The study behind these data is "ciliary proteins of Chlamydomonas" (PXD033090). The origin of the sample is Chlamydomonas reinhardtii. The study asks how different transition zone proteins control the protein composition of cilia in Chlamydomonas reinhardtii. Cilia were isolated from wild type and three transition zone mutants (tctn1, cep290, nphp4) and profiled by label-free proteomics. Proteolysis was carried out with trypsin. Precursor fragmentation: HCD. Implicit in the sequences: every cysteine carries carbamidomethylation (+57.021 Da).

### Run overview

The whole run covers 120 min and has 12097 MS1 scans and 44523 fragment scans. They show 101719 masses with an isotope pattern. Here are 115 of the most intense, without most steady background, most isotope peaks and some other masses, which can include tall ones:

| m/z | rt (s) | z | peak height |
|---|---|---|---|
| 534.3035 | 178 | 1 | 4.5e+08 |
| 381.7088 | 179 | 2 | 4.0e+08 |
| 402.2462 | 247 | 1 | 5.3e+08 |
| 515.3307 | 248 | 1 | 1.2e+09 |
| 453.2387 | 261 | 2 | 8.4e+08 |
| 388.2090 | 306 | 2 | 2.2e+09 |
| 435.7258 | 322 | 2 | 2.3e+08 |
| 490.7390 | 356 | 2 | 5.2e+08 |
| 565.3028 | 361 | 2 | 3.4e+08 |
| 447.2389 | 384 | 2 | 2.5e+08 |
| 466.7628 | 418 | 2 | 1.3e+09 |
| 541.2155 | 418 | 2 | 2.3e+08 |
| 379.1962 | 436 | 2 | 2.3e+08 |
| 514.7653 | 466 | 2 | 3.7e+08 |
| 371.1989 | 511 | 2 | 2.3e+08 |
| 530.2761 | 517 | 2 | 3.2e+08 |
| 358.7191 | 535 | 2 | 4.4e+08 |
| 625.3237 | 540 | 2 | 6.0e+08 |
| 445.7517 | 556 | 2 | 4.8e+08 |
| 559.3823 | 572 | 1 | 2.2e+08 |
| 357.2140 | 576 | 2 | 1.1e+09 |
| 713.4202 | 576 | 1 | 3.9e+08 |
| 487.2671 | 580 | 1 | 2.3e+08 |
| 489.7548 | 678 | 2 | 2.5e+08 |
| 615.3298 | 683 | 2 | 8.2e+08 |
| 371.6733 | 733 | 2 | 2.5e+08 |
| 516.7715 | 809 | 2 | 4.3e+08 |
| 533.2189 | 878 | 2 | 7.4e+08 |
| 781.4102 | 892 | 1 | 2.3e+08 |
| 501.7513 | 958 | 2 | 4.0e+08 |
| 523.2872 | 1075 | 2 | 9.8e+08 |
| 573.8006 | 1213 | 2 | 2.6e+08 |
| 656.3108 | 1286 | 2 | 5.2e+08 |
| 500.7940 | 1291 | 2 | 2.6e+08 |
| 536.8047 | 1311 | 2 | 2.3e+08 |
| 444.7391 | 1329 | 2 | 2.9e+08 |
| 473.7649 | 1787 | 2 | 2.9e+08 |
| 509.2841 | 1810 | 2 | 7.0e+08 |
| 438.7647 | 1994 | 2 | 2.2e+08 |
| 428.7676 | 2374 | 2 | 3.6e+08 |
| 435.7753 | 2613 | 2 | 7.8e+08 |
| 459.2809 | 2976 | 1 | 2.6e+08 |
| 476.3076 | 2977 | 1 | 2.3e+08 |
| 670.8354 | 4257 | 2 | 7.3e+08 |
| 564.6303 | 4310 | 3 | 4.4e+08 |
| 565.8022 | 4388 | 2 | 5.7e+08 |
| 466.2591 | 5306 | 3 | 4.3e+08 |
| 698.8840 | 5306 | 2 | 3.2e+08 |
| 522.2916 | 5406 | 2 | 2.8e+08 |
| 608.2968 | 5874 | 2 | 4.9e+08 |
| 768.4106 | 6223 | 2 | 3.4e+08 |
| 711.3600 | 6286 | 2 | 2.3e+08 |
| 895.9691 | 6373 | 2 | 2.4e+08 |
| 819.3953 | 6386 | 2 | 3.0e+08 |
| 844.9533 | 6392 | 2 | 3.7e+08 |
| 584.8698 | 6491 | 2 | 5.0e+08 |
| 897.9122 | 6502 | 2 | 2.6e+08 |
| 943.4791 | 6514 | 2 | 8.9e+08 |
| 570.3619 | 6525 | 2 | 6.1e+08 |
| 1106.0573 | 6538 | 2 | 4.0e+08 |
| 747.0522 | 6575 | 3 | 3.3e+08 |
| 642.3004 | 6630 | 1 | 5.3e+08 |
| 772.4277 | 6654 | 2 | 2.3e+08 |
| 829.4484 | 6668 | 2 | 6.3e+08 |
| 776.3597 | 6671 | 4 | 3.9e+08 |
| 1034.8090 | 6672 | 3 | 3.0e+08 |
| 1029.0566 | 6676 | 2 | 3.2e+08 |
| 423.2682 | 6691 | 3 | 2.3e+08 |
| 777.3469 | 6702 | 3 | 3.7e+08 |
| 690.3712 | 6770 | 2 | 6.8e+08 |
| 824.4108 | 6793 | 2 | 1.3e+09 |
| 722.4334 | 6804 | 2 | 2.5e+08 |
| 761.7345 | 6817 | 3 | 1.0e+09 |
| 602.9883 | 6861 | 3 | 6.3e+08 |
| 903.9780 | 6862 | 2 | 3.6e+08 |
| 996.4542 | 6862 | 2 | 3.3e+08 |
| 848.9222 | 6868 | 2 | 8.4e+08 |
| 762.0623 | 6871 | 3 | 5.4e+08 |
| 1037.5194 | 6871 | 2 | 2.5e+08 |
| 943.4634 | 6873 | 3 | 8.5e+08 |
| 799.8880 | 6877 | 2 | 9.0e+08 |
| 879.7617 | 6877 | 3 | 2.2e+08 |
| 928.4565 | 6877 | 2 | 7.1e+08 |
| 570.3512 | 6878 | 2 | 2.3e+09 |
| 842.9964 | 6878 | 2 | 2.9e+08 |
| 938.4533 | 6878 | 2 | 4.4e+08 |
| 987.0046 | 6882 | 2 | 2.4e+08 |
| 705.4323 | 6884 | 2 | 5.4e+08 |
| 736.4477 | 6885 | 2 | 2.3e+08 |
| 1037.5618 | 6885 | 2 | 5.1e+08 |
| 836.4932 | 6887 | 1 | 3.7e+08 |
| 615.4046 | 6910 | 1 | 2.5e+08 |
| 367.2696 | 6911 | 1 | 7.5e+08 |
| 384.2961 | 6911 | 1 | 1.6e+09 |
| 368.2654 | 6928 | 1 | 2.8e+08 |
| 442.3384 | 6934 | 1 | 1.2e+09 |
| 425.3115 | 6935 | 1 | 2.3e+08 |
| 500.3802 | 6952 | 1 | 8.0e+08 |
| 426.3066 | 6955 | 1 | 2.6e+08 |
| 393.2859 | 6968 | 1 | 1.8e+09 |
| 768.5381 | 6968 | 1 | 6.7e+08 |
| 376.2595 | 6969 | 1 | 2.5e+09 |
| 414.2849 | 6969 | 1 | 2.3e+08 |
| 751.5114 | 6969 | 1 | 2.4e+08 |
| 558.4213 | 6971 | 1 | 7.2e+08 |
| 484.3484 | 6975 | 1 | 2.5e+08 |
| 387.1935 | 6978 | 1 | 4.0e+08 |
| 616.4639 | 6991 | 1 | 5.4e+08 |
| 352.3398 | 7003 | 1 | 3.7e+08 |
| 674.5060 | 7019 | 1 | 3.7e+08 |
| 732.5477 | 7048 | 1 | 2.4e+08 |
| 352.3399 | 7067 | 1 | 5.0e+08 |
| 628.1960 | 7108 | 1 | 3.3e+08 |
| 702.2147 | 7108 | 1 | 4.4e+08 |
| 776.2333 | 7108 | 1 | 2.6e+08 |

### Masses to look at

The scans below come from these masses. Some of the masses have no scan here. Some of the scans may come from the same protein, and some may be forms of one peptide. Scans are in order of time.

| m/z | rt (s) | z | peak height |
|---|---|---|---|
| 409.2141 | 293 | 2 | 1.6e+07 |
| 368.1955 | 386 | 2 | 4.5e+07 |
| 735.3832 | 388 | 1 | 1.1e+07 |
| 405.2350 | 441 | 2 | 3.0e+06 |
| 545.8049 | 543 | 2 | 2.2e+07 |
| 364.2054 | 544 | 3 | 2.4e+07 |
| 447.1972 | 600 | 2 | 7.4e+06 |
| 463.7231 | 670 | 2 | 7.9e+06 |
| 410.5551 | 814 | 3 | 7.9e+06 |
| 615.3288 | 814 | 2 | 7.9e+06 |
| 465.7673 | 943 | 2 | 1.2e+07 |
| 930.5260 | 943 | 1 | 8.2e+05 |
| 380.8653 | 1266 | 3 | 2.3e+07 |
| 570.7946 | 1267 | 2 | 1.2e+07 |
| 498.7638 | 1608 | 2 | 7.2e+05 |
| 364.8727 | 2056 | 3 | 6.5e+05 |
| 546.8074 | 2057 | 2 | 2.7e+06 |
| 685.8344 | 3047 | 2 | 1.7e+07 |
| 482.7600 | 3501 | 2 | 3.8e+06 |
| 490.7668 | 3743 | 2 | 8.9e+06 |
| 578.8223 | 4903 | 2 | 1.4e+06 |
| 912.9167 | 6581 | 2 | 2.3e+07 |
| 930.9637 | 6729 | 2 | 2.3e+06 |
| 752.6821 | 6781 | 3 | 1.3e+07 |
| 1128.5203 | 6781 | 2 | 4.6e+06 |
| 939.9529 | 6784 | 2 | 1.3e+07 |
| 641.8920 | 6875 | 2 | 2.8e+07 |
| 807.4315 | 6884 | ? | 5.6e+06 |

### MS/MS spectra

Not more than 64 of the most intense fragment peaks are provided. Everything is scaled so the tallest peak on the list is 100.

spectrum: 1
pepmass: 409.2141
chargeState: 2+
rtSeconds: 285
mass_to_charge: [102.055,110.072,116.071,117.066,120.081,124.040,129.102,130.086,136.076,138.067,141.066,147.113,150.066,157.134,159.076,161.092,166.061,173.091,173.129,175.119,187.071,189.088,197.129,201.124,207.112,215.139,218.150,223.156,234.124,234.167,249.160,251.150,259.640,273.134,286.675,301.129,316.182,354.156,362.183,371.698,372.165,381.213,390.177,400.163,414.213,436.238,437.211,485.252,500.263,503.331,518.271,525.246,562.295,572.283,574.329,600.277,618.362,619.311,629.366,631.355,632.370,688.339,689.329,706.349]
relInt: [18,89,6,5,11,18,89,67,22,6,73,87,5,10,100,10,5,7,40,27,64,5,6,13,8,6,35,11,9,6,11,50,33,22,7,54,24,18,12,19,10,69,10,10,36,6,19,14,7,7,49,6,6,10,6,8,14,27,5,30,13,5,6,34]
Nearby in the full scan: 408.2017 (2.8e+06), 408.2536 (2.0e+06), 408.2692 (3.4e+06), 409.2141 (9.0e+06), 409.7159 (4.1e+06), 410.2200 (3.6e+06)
Annotation: 159.076: a2, 110.072: imm(H), 129.102: y1-18, 147.113: y1, 381.213: y3, 130.086: y1-17, 187.071: b2, 301.129: HY internal, 251.150: LH internal, 518.271: y4, 414.213: LHY internal, 218.150: y2, 259.640: y4^2+, 631.355: y5, 316.182: y5^2+, 273.134: HY-28 internal, 136.076: imm(Y), 371.698: y6-18^2+, 437.211: b4, 102.055: imm(E), 485.252: LHYA internal, 201.124: y2-17, 223.156: LH-28 internal, 572.283: a5, 372.165: HYA internal, 600.277: b5, 500.263: y4-18
Peptide candidates:
1) GELHYAK - high
From: Dynein beta chain, flagellar outer arm (ODA4, Q39565)

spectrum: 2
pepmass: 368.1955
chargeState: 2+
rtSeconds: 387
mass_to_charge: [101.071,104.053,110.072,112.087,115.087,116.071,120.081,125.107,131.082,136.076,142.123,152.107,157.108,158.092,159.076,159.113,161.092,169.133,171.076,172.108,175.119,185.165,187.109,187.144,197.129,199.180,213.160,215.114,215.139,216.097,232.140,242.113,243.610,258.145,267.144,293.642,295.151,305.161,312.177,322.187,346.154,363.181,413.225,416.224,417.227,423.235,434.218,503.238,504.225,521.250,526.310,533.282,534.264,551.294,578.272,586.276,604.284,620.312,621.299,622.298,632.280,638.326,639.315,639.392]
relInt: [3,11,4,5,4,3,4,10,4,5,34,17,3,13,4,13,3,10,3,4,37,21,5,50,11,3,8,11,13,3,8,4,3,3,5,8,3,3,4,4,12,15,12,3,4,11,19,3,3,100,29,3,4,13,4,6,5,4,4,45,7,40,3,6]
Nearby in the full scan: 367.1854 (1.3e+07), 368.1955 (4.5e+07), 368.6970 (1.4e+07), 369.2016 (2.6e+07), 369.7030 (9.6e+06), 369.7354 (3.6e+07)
Annotation: 521.250: y5, 187.144: a2, 622.298: y6, 175.119: y1, 434.218: y4, 363.181: y3, 215.139: b2, 158.092: y1-17, 346.154: y3-17, 197.129: b2-18, 104.053: imm(M), 215.114: y2-17, 232.140: y2, 604.284: y6-18, 112.087: imm(R-17), 159.076: SA internal, 131.082: SA-28 internal, 503.238: y5-18, 504.225: y5-17, 157.108: y1-18
Peptide candidates:
1) LTSAMGR - high
From: Dynein beta chain, flagellar outer arm (ODA4, Q39565)

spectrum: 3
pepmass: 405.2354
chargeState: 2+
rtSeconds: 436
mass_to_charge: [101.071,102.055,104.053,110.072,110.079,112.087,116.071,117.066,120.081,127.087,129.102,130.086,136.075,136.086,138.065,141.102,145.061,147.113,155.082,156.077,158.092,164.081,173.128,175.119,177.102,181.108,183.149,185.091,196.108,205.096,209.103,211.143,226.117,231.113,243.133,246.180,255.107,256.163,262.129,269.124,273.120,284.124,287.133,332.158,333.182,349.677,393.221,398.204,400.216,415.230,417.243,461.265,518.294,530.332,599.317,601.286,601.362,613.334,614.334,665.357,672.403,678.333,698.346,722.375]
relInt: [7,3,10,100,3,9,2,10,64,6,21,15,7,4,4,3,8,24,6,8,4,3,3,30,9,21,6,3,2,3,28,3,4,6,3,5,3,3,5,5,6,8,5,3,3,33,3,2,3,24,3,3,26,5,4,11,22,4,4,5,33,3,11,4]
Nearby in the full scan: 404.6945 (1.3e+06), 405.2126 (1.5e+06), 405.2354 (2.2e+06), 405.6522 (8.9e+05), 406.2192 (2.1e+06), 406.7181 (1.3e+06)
Annotation: 110.072: imm(H), 672.403: y6, 175.119: y1, 209.103: b2, 601.362: y5, 181.108: a2, 112.087: imm(R-17), 530.332: y4, 262.129: b3-18, 287.133: y2-17, 158.092: y1-17, 417.243: y3, 400.216: y3-17, 102.055: imm(E), 256.163: AAL internal, 393.221: b4
Peptide candidates:
1) HAALLER - high
From: Dynein beta chain, flagellar outer arm (ODA4, Q39565)

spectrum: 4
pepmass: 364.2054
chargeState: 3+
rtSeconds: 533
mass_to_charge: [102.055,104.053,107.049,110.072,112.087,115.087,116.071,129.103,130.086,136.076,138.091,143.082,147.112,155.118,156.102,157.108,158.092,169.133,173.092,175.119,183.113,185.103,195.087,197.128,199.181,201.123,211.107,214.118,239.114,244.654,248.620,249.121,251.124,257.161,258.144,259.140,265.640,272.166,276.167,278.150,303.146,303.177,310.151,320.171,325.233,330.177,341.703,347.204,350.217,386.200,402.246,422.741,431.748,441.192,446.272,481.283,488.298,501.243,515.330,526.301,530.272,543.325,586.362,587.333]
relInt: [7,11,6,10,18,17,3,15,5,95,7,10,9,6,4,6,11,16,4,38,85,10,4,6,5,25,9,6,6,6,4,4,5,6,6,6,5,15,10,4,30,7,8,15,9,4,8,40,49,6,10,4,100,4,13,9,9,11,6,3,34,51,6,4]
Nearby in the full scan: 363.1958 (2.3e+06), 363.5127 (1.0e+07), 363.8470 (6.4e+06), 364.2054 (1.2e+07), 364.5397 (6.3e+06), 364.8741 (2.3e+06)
Annotation: 431.748: y7^2+, 136.076: imm(Y), 543.325: y5, 350.217: y6^2+, 347.204: y3, 175.119: y1, 530.272: b4-18, 201.123: a2, 112.087: imm(R-17), 169.133: PV-28 internal, 320.171: YR internal, 272.166: y5^2+, 446.272: y4, 158.092: y1-17, 276.167: y2, 481.283: y8^2+, 211.107: b2-18, 341.703: y6-17^2+, 102.055: a1, 197.128: PV internal, 259.140: y2-17, 157.108: y1-18, 265.640: b4-18^2+, 330.177: y3-17, 173.092: AT internal, 422.741: y7-18^2+, 526.301: y5-17
Peptide candidates:
1) EVYRPVATR - high
From: Dynein beta chain, flagellar outer arm (ODA4, Q39565)

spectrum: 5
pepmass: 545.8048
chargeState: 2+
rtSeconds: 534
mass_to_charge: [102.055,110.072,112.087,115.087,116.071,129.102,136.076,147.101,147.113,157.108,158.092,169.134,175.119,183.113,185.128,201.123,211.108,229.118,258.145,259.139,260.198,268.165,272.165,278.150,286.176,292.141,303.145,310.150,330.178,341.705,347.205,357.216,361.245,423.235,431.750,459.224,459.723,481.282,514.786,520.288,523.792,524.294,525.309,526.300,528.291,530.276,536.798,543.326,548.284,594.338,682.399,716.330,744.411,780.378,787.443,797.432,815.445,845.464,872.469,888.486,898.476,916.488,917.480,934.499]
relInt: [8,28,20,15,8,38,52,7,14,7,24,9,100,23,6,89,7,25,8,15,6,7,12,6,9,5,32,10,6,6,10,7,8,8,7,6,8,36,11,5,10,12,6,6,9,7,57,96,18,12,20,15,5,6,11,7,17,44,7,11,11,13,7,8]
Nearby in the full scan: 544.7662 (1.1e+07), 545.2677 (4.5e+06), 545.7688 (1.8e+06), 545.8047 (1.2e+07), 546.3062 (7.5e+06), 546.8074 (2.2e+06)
The same neutral mass as scan 4, at another charge and at about the same time. Shared peaks include that scan's y1, y3, y5, y5^2+, y7^2+ and y8^2+.
Annotation: 175.119: y1, 543.326: y5, 201.123: a2, 536.798: p-18^2+, 136.076: imm(Y), 845.464: y7-17, 481.282: y8^2+, 229.118: b2, 158.092: y1-17, 112.087: imm(R-17), 682.399: y6-17, 548.284: b4, 815.445: b7, 259.139: y2-17, 916.488: b8, 272.165: y5^2+, 787.443: a7, 898.476: b8-18, 347.205: y3, 423.235: y7-17^2+, 102.055: a1, 211.108: b2-18, 157.108: y1-18, 530.276: b4-18, 268.165: PVA internal, 797.432: b7-18, 431.750: y7^2+, 330.178: y3-17, 526.300: y5-17, 341.705: y6-17^2+, 525.309: y5-18, 744.411: b6, 520.288: a4
Peptide candidates:
1) EVYRPVATR - high
From: Dynein beta chain, flagellar outer arm (ODA4, Q39565)

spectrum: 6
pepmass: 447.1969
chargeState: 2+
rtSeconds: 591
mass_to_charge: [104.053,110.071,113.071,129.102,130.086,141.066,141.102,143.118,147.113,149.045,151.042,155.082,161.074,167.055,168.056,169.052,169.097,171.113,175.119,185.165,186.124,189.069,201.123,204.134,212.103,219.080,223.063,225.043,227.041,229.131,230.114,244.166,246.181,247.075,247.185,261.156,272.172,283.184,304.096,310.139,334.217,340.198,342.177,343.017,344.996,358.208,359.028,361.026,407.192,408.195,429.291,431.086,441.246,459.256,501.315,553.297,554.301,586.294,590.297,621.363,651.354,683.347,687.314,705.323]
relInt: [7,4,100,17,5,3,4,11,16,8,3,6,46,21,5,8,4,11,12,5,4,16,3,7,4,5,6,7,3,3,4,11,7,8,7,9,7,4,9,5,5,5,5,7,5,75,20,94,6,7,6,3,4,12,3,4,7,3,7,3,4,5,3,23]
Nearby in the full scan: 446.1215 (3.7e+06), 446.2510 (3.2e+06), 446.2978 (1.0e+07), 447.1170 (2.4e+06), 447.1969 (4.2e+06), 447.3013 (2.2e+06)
Annotation: 358.208: y4, 161.074: a2, 705.323: y7, 129.102: y1-18, 147.113: y1, 189.069: b2, 459.256: y5, 261.156: y3, 304.096: b3, 204.134: y2, 104.053: imm(M), 590.297: y6, 130.086: y1-17, 340.198: y4-18, 212.103: PGG internal, 441.246: y5-18, 186.124: y2-18, 687.314: y7-18
Peptide candidates:
1) GMDMTPGGK - high
From: Dynein beta chain, flagellar outer arm (ODA4, Q39565)

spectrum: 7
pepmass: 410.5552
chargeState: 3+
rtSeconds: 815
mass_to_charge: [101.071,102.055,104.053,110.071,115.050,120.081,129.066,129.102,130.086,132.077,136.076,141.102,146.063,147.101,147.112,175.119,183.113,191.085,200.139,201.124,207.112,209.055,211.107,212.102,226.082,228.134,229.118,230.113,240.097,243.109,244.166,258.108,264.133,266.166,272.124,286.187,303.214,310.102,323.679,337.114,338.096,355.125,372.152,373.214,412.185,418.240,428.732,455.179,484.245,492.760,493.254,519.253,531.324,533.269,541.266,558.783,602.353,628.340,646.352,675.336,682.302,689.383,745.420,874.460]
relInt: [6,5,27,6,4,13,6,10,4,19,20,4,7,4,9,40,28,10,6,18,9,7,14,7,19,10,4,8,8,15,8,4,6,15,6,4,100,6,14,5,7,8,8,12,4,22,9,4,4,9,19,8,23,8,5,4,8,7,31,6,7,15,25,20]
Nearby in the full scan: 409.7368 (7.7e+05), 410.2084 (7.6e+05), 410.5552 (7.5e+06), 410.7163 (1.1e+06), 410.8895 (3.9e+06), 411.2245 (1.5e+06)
Annotation: 303.214: y2, 175.119: y1, 646.352: y5, 745.420: y6, 531.324: y4, 418.240: y3, 874.460: y7, 493.254: y8-17^2+, 201.124: EV-28 internal, 266.166: y4^2+, 243.109: NQ internal, 323.679: y5^2+, 211.107: b2-17, 373.214: y6^2+, 228.134: b2, 492.760: y8-18^2+, 428.732: y7-18^2+, 372.152: NQE internal, 230.113: QE-28 internal, 240.097: QE-18 internal, 628.340: y5-18, 682.302: b6-17, 200.139: a2, 101.071: imm(Q), 102.055: imm(E), 229.118: EV internal, 258.108: QE internal, 286.187: y2-17, 558.783: y9^2+
Peptide candidates:
1) LNQEVDLDKR - high
From: Dynein beta chain, flagellar outer arm (ODA4, Q39565)

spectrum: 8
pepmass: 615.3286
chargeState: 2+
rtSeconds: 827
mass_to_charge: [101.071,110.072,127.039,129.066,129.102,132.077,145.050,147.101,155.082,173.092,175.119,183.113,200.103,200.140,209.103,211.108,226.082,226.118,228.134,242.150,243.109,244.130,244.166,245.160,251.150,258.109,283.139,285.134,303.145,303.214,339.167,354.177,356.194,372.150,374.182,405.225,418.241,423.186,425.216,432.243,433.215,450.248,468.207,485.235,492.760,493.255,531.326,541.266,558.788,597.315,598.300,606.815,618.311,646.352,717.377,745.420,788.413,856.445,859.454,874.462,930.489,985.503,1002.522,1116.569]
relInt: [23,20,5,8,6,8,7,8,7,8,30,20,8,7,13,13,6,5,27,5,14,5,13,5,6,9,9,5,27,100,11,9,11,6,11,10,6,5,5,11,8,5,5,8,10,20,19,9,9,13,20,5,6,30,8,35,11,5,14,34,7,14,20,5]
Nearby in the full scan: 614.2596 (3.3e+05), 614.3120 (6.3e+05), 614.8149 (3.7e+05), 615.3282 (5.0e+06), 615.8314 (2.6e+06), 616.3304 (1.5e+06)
The same neutral mass as scan 7, in a different charge state and at about the same time. Shared peaks include scan 7's y1, y2, y3, y4, y5, y6, y7 and y9^2+.
Annotation: 303.214: y2, 745.420: y6, 874.462: y7, 646.352: y5, 175.119: y1, 228.134: b2, 101.071: imm(Q), 493.255: y8-17^2+, 1002.522: y8, 531.326: y4, 243.109: NQ internal, 985.503: y8-17, 211.108: b2-17, 339.167: b3-17, 356.194: b3, 492.760: y8-18^2+, 558.788: y9^2+, 258.109: QE internal, 485.235: b4, 200.140: a2, 418.241: y3, 372.150: NQE internal, 606.815: p-17^2+, 468.207: b4-17, 1116.569: y9, 244.130: DK internal, 856.445: y7-18
Peptide candidates:
1) LNQEVDLDKR - high
From: Dynein beta chain, flagellar outer arm (ODA4, Q39565)

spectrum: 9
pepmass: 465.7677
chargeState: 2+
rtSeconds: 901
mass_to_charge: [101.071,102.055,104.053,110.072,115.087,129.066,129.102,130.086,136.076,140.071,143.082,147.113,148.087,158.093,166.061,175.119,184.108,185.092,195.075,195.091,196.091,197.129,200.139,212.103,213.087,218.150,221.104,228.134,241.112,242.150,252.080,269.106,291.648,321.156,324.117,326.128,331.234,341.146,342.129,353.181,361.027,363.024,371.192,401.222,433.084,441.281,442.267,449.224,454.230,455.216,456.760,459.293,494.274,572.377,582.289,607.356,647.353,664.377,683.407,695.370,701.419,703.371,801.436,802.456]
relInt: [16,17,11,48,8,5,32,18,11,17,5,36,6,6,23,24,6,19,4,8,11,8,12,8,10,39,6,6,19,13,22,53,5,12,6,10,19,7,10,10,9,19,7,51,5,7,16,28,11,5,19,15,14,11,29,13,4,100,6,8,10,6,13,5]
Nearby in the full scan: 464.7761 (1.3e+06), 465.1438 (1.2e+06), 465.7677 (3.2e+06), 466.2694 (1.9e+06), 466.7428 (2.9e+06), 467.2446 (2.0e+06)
Annotation: 218.150: y2, 147.113: y1, 129.102: y1-18, 582.289: b5-18, 456.760: p-18^2+, 331.234: y3, 130.086: y1-17, 102.055: imm(E), 101.071: a1, 442.267: y4-17, 459.293: y4, 200.139: y2-18, 454.230: b4-18, 572.377: y5, 213.087: b2-17, 701.419: y6, 342.129: b3-17, 353.181: EIQ-18 internal, 212.103: b2-18, 695.370: b6-18, 441.281: y4-18, 341.146: b3-18, 371.192: EIQ internal, 683.407: y6-18, 455.216: b4-17
Peptide candidates:
1) QTEIQIAK - high
From: Dynein beta chain, flagellar outer arm (ODA4, Q39565)
Likely also present: MHGLGVYR [z=2] - 175.119: y1, 269.106: b2, 326.128: b3, 494.274: y4, 607.356: y5, 664.377: y6, 801.436: y7

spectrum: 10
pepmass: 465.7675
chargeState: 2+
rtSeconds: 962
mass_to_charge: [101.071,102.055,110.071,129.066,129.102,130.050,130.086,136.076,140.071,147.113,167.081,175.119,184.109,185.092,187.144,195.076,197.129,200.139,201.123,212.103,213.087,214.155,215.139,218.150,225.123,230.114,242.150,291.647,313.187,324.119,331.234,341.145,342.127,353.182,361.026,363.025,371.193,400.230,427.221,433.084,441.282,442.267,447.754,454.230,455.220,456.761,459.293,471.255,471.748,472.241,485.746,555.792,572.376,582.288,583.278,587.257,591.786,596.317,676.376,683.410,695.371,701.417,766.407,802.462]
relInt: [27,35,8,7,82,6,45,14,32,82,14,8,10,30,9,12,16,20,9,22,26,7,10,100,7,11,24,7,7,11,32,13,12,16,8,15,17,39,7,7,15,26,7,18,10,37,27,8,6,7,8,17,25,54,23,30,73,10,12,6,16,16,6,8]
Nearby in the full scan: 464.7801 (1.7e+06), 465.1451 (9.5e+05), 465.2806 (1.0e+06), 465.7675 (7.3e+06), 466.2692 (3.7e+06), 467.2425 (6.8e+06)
The same precursor as scan 9. The peaks in common include scan 9's y1, y2, y3, y4, y5 and y6.
Annotation: 218.150: y2, 147.113: y1, 129.102: y1-18, 582.288: b5-18, 130.086: y1-17, 456.761: p-18^2+, 102.055: imm(E), 331.234: y3, 459.293: y4, 101.071: a1, 213.087: b2-17, 442.267: y4-17, 572.376: y5, 242.150: IQ internal, 583.278: b5-17, 212.103: b2-18, 200.139: y2-18, 454.230: b4-18, 371.193: EIQ internal, 695.371: b6-18, 701.417: y6, 353.182: EIQ-18 internal, 441.282: y4-18, 341.145: b3-18, 342.127: b3-17, 230.114: b2, 201.123: y2-17, 802.462: y7, 313.187: QIA internal, 472.241: b4, 214.155: IQ-28 internal, 683.410: y6-18, 766.407: b7-18
Peptide candidates:
1) QTEIQIAK - high
From: Dynein beta chain, flagellar outer arm (ODA4, Q39565)

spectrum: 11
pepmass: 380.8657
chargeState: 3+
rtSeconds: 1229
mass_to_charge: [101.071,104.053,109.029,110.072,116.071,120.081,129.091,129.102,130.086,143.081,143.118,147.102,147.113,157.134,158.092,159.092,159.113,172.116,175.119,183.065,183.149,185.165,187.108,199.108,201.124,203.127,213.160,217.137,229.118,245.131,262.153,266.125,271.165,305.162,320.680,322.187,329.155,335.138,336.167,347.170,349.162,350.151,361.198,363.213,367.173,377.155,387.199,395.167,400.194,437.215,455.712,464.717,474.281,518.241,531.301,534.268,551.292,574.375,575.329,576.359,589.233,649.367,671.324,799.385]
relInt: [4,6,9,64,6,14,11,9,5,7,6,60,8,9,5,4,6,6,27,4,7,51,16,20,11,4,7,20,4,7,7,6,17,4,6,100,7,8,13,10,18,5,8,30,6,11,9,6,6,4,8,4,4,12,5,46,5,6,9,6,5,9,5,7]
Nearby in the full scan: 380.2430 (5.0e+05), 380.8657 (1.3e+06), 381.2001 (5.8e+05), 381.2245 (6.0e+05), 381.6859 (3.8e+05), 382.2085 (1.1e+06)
Annotation: 322.187: y2, 110.072: imm(H), 185.165: a2, 534.268: y4, 175.119: y1, 120.081: imm(F), 336.167: y5^2+, 201.124: VE-28 internal, 455.712: y8-18^2+, 799.385: y7, 213.160: b2, 400.194: y7^2+, 395.167: EGAH internal, 266.125: GAH internal, 158.092: y1-17, 671.324: y5, 464.717: y8^2+, 437.215: y3, 305.162: y2-17, 229.118: VE internal
Peptide candidates:
1) LVEGAHPDFR - high
From: Dynein beta chain, flagellar outer arm (ODA4, Q39565)

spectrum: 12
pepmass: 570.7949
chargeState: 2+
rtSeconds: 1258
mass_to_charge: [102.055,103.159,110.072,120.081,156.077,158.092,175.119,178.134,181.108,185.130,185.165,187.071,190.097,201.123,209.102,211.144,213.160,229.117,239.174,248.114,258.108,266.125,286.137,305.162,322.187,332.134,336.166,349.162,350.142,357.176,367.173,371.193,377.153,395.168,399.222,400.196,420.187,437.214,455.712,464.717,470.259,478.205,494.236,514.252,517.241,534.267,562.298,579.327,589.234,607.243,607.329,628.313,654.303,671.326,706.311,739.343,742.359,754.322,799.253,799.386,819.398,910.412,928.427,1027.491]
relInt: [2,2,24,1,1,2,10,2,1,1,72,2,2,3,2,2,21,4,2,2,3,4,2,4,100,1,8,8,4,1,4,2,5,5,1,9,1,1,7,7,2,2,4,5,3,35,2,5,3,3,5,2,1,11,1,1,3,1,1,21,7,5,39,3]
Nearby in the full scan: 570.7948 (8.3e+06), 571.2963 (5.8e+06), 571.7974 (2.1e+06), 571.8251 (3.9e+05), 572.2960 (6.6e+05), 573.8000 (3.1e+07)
The same neutral mass as scan 11, at another charge and at about the same time. Shared peaks include scan 11's y2, y3, y4, y5, y5^2+, y7, y7^2+ and y8^2+.
Annotation: 322.187: y2, 185.165: a2, 928.427: y8, 534.267: y4, 110.072: imm(H), 213.160: b2, 799.386: y7, 671.326: y5, 175.119: y1, 400.196: y7^2+, 336.166: y5^2+, 464.717: y8^2+, 455.712: y8-18^2+, 819.398: b8, 910.412: y8-18, 514.252: y9^2+, 395.168: EGAH internal, 266.125: GAH internal, 305.162: y2-17, 229.117: VE internal, 742.359: y6, 201.123: VE-28 internal, 517.241: y4-17, 1027.491: y9, 258.108: EGA internal, 158.092: y1-17, 209.102: AH internal, 470.259: b5, 286.137: VEG internal, 187.071: EG internal, 102.055: imm(E), 654.303: y5-17, 437.214: y3, 181.108: AH-28 internal, 357.176: VEGA internal, 120.081: imm(F), 420.187: y3-17, 399.222: b4
Peptide candidates:
1) LVEGAHPDFR - high
From: Dynein beta chain, flagellar outer arm (ODA4, Q39565)

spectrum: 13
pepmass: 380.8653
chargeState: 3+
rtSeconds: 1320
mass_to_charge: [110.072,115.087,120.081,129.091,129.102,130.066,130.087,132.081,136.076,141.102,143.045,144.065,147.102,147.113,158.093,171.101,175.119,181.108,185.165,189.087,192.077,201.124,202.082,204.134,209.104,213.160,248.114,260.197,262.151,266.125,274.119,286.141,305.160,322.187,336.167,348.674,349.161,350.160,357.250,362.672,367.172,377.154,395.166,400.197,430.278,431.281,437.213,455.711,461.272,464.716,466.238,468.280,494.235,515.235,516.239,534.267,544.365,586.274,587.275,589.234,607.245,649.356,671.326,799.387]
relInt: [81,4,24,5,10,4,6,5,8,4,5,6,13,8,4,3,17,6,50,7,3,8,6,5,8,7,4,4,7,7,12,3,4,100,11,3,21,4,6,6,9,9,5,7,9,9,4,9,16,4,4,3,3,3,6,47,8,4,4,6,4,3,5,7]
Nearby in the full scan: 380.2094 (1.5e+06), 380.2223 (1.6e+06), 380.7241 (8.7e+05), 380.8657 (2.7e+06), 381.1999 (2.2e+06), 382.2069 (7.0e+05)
Same neutral mass as scan 12, at another charge. Recurring here: that scan's y2, y3, y4, y5, y5^2+, y7, y7^2+ and y8^2+.
Annotation: 322.187: y2, 110.072: imm(H), 185.165: a2, 534.267: y4, 120.081: imm(F), 175.119: y1, 336.167: y5^2+, 455.711: y8-18^2+, 209.104: AH internal, 400.197: y7^2+, 266.125: GAH internal, 799.387: y7, 213.160: b2, 181.108: AH-28 internal, 671.326: y5, 395.166: EGAH internal, 464.716: y8^2+, 305.160: y2-17, 158.093: y1-17, 437.213: y3, 286.141: VEG internal
Peptide candidates:
1) LVEGAHPDFR - high
From: Dynein beta chain, flagellar outer arm (ODA4, Q39565)

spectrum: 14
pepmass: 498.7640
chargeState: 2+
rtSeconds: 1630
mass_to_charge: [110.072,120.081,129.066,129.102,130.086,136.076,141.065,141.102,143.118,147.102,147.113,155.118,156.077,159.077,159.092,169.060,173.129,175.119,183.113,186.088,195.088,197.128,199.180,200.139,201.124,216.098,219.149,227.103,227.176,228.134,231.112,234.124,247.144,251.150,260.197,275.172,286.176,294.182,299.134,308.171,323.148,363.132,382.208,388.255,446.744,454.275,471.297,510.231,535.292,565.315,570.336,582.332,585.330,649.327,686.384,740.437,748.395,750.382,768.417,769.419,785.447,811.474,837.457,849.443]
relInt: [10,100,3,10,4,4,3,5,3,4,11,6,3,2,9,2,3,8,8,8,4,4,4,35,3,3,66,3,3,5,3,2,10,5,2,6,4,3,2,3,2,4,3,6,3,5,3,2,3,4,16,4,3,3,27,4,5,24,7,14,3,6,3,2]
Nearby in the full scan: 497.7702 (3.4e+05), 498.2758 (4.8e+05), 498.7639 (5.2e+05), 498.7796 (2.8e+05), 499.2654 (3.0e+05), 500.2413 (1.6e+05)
Annotation: 120.081: imm(F), 219.149: a2, 200.139: y2-18, 686.384: y7-64, 750.382: y7, 147.113: y1, 129.102: y1-18, 247.144: b2, 275.172: y3, 388.255: y4, 130.086: y1-17, 363.132: TNM(+15.99) internal, 216.098: TN internal, 649.327: y6, 535.292: y5, 129.066: GA internal, 785.447: y8-64, 201.124: y2-17, 849.443: y8
Peptide candidates:
1) FVTNM(+15.99)LGAK - high
From: Dynein beta chain, flagellar outer arm (ODA4, Q39565)

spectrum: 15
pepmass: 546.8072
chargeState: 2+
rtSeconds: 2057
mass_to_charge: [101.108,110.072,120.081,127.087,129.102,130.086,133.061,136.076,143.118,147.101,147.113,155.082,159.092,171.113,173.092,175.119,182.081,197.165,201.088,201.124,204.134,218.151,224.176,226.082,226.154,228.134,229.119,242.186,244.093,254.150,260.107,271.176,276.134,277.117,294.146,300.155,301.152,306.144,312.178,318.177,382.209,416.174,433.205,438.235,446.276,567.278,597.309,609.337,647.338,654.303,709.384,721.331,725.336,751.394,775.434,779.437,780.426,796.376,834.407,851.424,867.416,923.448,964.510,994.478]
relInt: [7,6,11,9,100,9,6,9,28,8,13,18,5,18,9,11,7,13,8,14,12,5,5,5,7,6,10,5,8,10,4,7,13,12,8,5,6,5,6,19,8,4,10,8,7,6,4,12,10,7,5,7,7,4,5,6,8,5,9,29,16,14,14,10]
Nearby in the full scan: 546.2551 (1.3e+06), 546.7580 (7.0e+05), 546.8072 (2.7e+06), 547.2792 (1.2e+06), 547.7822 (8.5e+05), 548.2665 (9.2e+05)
Annotation: 129.102: y1-18, 851.424: y8, 318.177: y3, 964.510: y9, 147.113: y1, 204.134: y2, 120.081: imm(F), 433.205: y4, 647.338: y6, 834.407: y8-17, 130.086: y1-17, 101.108: a1, 446.276: b4, 301.152: y3-17, 242.186: b2, 224.176: b2-18, 306.144: GFT internal, 775.434: b7, 416.174: y4-17
Peptide candidates:
1) KLGFTLDNGK - high
From: Dynein beta chain, flagellar outer arm (ODA4, Q39565)

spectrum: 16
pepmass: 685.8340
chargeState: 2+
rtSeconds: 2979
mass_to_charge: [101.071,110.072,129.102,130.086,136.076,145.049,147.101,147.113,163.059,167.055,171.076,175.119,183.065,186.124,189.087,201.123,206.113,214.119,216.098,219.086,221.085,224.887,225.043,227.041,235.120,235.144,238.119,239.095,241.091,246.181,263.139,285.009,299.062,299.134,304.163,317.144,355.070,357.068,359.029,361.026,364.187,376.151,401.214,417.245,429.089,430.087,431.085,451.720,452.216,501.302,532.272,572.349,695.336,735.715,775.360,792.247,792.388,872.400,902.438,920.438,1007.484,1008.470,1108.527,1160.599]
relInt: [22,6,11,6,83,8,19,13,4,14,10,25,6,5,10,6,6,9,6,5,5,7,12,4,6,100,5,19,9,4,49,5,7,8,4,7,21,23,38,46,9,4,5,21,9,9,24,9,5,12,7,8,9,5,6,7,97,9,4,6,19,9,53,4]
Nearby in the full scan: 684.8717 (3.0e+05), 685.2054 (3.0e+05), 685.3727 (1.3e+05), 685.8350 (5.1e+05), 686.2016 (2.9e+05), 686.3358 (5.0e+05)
Annotation: 235.144: a2, 792.388: y6, 136.076: imm(Y), 1108.527: y9, 263.139: b2, 175.119: y1, 101.071: imm(Q), 417.245: y3, 1007.484: y8, 189.087: TS internal, 171.076: TS-18 internal, 364.187: b3, 695.336: y5, 451.720: y7-18^2+, 299.134: TSQ-18 internal, 317.144: TSQ internal, 532.272: y4, 201.123: VT internal, 216.098: SQ internal, 775.360: y6-17, 452.216: y7-17^2+, 376.151: PYD internal, 902.438: y7-18, 304.163: y2
Peptide candidates:
1) YVTSQPYDLER - high
From: Dynein beta chain, flagellar outer arm (ODA4, Q39565)

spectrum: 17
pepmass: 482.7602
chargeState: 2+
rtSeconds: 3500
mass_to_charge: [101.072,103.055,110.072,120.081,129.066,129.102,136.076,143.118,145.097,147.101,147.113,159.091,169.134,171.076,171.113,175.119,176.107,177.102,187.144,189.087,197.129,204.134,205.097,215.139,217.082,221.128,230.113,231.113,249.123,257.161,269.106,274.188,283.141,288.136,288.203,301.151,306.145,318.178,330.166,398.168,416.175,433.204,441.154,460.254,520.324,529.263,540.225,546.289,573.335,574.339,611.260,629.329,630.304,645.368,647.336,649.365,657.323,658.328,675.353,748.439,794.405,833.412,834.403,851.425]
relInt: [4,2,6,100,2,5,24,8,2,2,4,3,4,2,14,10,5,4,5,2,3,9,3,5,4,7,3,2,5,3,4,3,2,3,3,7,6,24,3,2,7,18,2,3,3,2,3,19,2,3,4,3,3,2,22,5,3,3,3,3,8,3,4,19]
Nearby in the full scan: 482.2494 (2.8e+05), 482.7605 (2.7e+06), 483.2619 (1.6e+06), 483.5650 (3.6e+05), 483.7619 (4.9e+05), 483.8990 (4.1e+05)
Against scan 15, this peptide measures about 128.09 Da lighter. Shared peaks include that scan's y1, y2, y4 and y8. Moved by the same mass: that scan's b4 to 318.178 (b3 here), b7 to 647.336 (b6 here).
Annotation: 120.081: imm(F), 318.178: b3, 647.336: b6, 851.425: y8, 546.289: y5, 433.204: y4, 171.113: b2, 204.134: y2, 794.405: y7, 143.118: a2, 221.128: FT-28 internal, 416.175: y4-17, 301.151: y3-17, 306.145: GFT internal, 215.139: TL internal, 187.144: TL-28 internal, 129.102: y1-18, 249.123: FT internal, 147.113: y1, 177.102: GF-28 internal, 834.403: y8-17, 197.129: TL-18 internal, 833.412: y8-18, 288.136: GFT-18 internal, 205.097: GF internal, 630.304: y6-17, 330.166: TLD internal, 629.329: b6-18, 231.113: FT-18 internal, 529.263: y5-17
Peptide candidates:
1) LGFTLDNGK - high
From: Dynein beta chain, flagellar outer arm (ODA4, Q39565)

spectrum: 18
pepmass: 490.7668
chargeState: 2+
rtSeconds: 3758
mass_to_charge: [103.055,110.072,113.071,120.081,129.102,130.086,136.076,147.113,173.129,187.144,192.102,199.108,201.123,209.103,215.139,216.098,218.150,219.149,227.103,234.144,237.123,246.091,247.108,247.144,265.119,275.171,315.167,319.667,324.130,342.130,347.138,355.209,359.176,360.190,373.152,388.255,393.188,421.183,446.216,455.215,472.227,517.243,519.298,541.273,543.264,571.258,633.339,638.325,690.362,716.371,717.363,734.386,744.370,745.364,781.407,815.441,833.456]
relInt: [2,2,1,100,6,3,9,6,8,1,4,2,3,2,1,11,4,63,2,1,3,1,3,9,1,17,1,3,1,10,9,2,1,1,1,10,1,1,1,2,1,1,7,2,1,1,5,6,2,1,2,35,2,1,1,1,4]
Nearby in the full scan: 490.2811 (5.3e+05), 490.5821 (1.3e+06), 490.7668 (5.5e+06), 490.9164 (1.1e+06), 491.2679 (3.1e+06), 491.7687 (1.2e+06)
Against scan 14, this peptide measures about 15.99 Da lighter. Shared peaks include scan 14's b2, y1, y3 and y4. Shifted by that mass: that scan's y5 to 519.298, y6 to 633.339, y7 to 734.386, y8 to 833.456.
Annotation: 120.081: imm(F), 219.149: a2, 734.386: y7, 275.171: y3, 216.098: TN internal, 388.255: y4, 247.144: b2, 347.138: TNM internal, 519.298: y5, 129.102: y1-18, 147.113: y1, 633.339: y6, 833.456: y8, 218.150: y2, 201.123: y2-17, 130.086: y1-17, 717.363: y7-17, 246.091: NM internal, 359.176: NML internal, 745.364: b7-18, 815.441: y8-18, 716.371: y7-18, 315.167: VTN internal
Peptide candidates:
1) FVTNMLGAK - high
From: Dynein beta chain, flagellar outer arm (ODA4, Q39565)

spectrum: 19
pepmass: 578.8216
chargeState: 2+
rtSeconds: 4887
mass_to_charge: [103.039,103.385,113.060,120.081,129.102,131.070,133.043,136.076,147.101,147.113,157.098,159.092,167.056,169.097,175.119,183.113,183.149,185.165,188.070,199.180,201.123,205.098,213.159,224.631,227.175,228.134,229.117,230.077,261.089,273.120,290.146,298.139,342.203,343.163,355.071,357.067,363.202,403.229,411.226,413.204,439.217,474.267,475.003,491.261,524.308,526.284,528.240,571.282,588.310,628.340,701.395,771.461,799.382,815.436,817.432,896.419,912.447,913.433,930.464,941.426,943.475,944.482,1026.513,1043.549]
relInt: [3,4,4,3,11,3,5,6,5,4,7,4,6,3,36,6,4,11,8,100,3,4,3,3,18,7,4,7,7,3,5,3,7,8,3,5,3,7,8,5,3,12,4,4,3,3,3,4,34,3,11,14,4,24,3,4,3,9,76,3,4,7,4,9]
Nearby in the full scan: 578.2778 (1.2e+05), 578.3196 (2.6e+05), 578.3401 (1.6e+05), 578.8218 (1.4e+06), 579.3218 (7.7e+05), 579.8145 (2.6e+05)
Annotation: 199.180: a2, 930.464: y8, 175.119: y1, 588.310: y5, 815.436: y7, 227.175: b2, 474.267: y4, 701.395: y6, 913.433: y8-17, 1043.549: y9, 343.163: IDN internal, 230.077: DN internal, 228.134: NL internal, 403.229: y3, 342.203: b3, 290.146: y2, 571.282: y5-17, 1026.513: y9-17, 229.117: ID internal, 912.447: y8-18, 273.120: y2-17, 201.123: ID-28 internal, 439.217: b4-17
Peptide candidates:
1) LIDNLNALDR - high
From: Dynein beta chain, flagellar outer arm (ODA4, Q39565)

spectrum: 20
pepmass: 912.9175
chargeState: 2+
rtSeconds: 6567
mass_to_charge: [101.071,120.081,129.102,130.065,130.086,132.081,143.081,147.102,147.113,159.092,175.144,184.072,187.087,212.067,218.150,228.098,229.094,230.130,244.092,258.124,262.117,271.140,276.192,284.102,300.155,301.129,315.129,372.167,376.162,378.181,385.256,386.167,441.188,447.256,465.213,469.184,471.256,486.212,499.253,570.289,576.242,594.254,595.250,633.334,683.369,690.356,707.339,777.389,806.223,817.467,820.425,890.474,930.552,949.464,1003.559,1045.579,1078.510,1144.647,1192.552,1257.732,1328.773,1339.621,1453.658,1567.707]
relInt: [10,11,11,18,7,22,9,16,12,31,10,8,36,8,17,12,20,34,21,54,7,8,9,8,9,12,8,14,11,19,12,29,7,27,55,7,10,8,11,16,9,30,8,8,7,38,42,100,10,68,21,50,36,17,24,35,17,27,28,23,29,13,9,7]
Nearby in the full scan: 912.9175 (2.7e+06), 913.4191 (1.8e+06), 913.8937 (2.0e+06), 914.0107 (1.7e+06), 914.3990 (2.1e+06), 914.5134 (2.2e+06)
Annotation: 465.213: y4, 258.124: b2, 707.339: y6, 230.130: a2, 159.092: imm(W), 594.254: y5, 1192.552: y10, 820.425: y7, 378.181: y3, 949.464: y8, 218.150: y2, 1078.510: y9, 372.167: b3, 1339.621: y11, 147.113: y1, 120.081: imm(F), 129.102: y1-18, 376.162: NNF internal, 1453.658: y12, 576.242: y5-18, 486.212: b4, 130.086: y1-17, 469.184: b4-17, 1567.707: y13
Peptide candidates:
1) AWNNFNEEILESCAK - high
From: Dynein beta chain, flagellar outer arm (ODA4, Q39565)

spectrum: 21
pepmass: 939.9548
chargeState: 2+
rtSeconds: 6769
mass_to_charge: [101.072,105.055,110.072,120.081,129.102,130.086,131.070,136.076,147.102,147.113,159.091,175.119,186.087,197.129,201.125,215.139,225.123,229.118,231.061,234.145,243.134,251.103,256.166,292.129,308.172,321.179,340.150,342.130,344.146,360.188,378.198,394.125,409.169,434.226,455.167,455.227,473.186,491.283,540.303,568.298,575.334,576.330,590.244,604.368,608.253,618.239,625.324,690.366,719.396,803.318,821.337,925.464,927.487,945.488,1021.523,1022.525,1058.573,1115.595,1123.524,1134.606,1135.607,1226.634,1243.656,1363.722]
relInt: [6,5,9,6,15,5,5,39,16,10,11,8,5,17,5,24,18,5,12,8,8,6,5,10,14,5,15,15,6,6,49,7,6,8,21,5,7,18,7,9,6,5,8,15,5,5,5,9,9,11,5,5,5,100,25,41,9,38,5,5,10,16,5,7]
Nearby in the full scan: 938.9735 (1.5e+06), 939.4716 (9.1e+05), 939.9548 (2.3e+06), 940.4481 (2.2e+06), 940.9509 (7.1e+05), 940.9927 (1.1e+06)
Annotation: 945.488: y9, 378.198: y4, 136.076: imm(Y), 1115.595: y11, 215.139: a2, 225.123: b2-18, 491.283: y5, 1226.634: y12-17, 129.102: y1-18, 604.368: y6, 340.150: b3-18, 342.130: PED internal, 231.061: DD internal, 803.318: b7-18, 147.113: y1, 292.129: YQ internal, 719.396: y7, 568.298: PEDLI internal, 1058.573: y10, 234.145: y2, 243.134: b2, 473.186: b4, 394.125: DDY internal, 344.146: LDD internal, 360.188: y4-18, 101.072: imm(Q), 927.487: y9-18, 618.239: b5-18, 1243.656: y12, 201.125: LD-28 internal, 321.179: y3, 625.324: PEDLIG internal, 821.337: b7, 186.087: QG internal, 130.086: y1-17, 229.118: LD internal
Peptide candidates:
1) ELDDYQGLPEDLIGSSK - high
From: Dynein beta chain, flagellar outer arm (ODA4, Q39565)

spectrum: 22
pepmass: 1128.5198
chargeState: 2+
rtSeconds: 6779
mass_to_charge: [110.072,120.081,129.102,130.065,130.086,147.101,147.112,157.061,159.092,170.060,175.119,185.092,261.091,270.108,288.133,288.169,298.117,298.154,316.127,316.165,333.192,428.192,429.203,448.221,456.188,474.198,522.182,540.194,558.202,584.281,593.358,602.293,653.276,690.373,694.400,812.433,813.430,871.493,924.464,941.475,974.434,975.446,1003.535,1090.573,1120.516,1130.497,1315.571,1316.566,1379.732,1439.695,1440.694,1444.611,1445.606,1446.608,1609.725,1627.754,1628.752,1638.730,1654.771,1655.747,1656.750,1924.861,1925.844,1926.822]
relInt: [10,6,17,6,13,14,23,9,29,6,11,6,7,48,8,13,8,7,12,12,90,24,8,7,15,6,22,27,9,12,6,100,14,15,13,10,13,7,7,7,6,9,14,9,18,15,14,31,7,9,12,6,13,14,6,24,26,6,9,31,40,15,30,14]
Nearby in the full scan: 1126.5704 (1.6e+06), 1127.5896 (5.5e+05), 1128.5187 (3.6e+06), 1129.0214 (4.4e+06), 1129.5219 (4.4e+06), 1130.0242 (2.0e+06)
Annotation: 602.293: y5, 333.192: y2, 270.108: PGD internal, 159.092: imm(W), 147.112: y1, 129.102: y1-18, 456.188: PGDW internal, 1315.571: b10, 130.086: y1-17, 316.127: b2, 316.165: y2-17, 584.281: y5-18, 812.433: y7, 558.202: b4-18, 1654.771: b13, 298.117: b2-18, 288.133: a2, 448.221: y3, 924.464: y8-17, 941.475: y8, 1444.611: b11, 974.434: b7
Peptide candidates:
1) EWMELERPEDEPLPGDWK - fairly high
From: Dynein beta chain, flagellar outer arm (ODA4, Q39565)

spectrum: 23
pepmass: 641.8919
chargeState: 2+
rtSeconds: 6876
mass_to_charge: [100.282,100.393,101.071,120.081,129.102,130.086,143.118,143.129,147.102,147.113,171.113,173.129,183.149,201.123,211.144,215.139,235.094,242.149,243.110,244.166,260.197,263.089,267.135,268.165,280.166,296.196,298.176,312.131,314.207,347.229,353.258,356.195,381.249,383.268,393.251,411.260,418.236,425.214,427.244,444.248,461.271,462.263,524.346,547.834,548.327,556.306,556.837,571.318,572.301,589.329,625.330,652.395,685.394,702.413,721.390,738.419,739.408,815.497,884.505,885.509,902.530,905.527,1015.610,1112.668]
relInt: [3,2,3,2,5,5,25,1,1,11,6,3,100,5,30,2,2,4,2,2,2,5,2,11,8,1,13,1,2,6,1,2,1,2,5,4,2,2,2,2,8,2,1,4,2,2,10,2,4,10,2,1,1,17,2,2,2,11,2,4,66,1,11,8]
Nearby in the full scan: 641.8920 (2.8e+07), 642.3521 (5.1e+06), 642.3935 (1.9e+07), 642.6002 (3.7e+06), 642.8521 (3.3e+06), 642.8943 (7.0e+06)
Annotation: 183.149: LP-28 internal, 902.530: y8, 211.144: LP internal, 143.118: a2, 702.413: y6, 298.176: PIS internal, 815.497: y7, 268.165: b3, 1015.610: y9, 147.113: y1, 556.837: y10^2+, 589.329: y5, 461.271: y4, 1112.668: y10, 280.166: PIS-18 internal, 347.229: y3, 171.113: b2, 130.086: y1-17, 201.123: IS internal, 129.102: y1-18, 885.509: y8-17, 572.301: y5-17, 242.149: LQ internal, 547.834: y10-18^2+, 411.260: LPIS internal, 173.129: IS-28 internal, 101.071: imm(Q), 314.207: ISL internal, 571.318: y5-18, 548.327: y10-17^2+, 243.110: QN internal, 260.197: y2, 356.195: LQN internal, 444.248: y4-17, 381.249: b4, 296.196: ISL-18 internal, 685.394: y6-17, 524.346: PISLL internal
Peptide candidates:
1) GLPISLLQNSIK - high
From: Dynein beta chain, flagellar outer arm (ODA4, Q39565)

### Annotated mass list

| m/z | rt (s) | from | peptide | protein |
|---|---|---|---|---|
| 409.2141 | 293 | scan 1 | GELHYAK | ODA4 |
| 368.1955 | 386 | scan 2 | LTSAMGR | ODA4 |
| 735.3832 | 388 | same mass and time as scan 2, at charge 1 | LTSAMGR | ODA4 |
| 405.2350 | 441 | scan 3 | HAALLER | ODA4 |
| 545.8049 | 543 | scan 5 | EVYRPVATR | ODA4 |
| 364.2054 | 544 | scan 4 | EVYRPVATR | ODA4 |
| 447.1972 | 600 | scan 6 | GMDMTPGGK | ODA4 |
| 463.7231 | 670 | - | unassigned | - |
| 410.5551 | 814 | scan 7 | LNQEVDLDKR | ODA4 |
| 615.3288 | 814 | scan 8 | LNQEVDLDKR | ODA4 |
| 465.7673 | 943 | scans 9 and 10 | QTEIQIAK | ODA4 |
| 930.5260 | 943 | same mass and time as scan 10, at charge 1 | QTEIQIAK | ODA4 |
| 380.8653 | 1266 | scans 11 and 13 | LVEGAHPDFR | ODA4 |
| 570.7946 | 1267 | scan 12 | LVEGAHPDFR | ODA4 |
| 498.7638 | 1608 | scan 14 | FVTNM(+15.99)LGAK | ODA4 |
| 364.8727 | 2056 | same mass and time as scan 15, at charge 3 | KLGFTLDNGK | ODA4 |
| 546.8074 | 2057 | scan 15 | KLGFTLDNGK | ODA4 |
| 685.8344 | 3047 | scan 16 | YVTSQPYDLER | ODA4 |
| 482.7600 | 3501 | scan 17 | LGFTLDNGK | ODA4 |
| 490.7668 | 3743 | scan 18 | FVTNMLGAK | ODA4 |
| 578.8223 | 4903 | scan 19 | LIDNLNALDR | ODA4 |
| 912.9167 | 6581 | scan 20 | AWNNFNEEILESCAK | ODA4 |
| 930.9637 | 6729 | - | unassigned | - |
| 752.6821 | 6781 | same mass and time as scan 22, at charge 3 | EWMELERPEDEPLPGDWK | ODA4 |
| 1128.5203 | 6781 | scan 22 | EWMELERPEDEPLPGDWK | ODA4 |
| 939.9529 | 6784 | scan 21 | ELDDYQGLPEDLIGSSK | ODA4 |
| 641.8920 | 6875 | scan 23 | GLPISLLQNSIK | ODA4 |
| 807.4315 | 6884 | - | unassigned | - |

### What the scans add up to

- Scans 1, 2, 3, 4, 5, 6, 7, 8, 9, 10, 11, 12, 13, 14, 15, 16, 17, 18, 19, 20, 21, 22 and 23: 17 peptides of Dynein beta chain, flagellar outer arm (ODA4, Q39565). These scans cover residues 3718-3725, 3728-3736, 3743-3752, 3768-3776, 3787-3796, 3837-3843, 3877-3893, 3897-3914, 3933-3959, 3990-3999, 4050-4059, 4073-4084, 4100-4114 and 4129-4135 of its 4568 residues.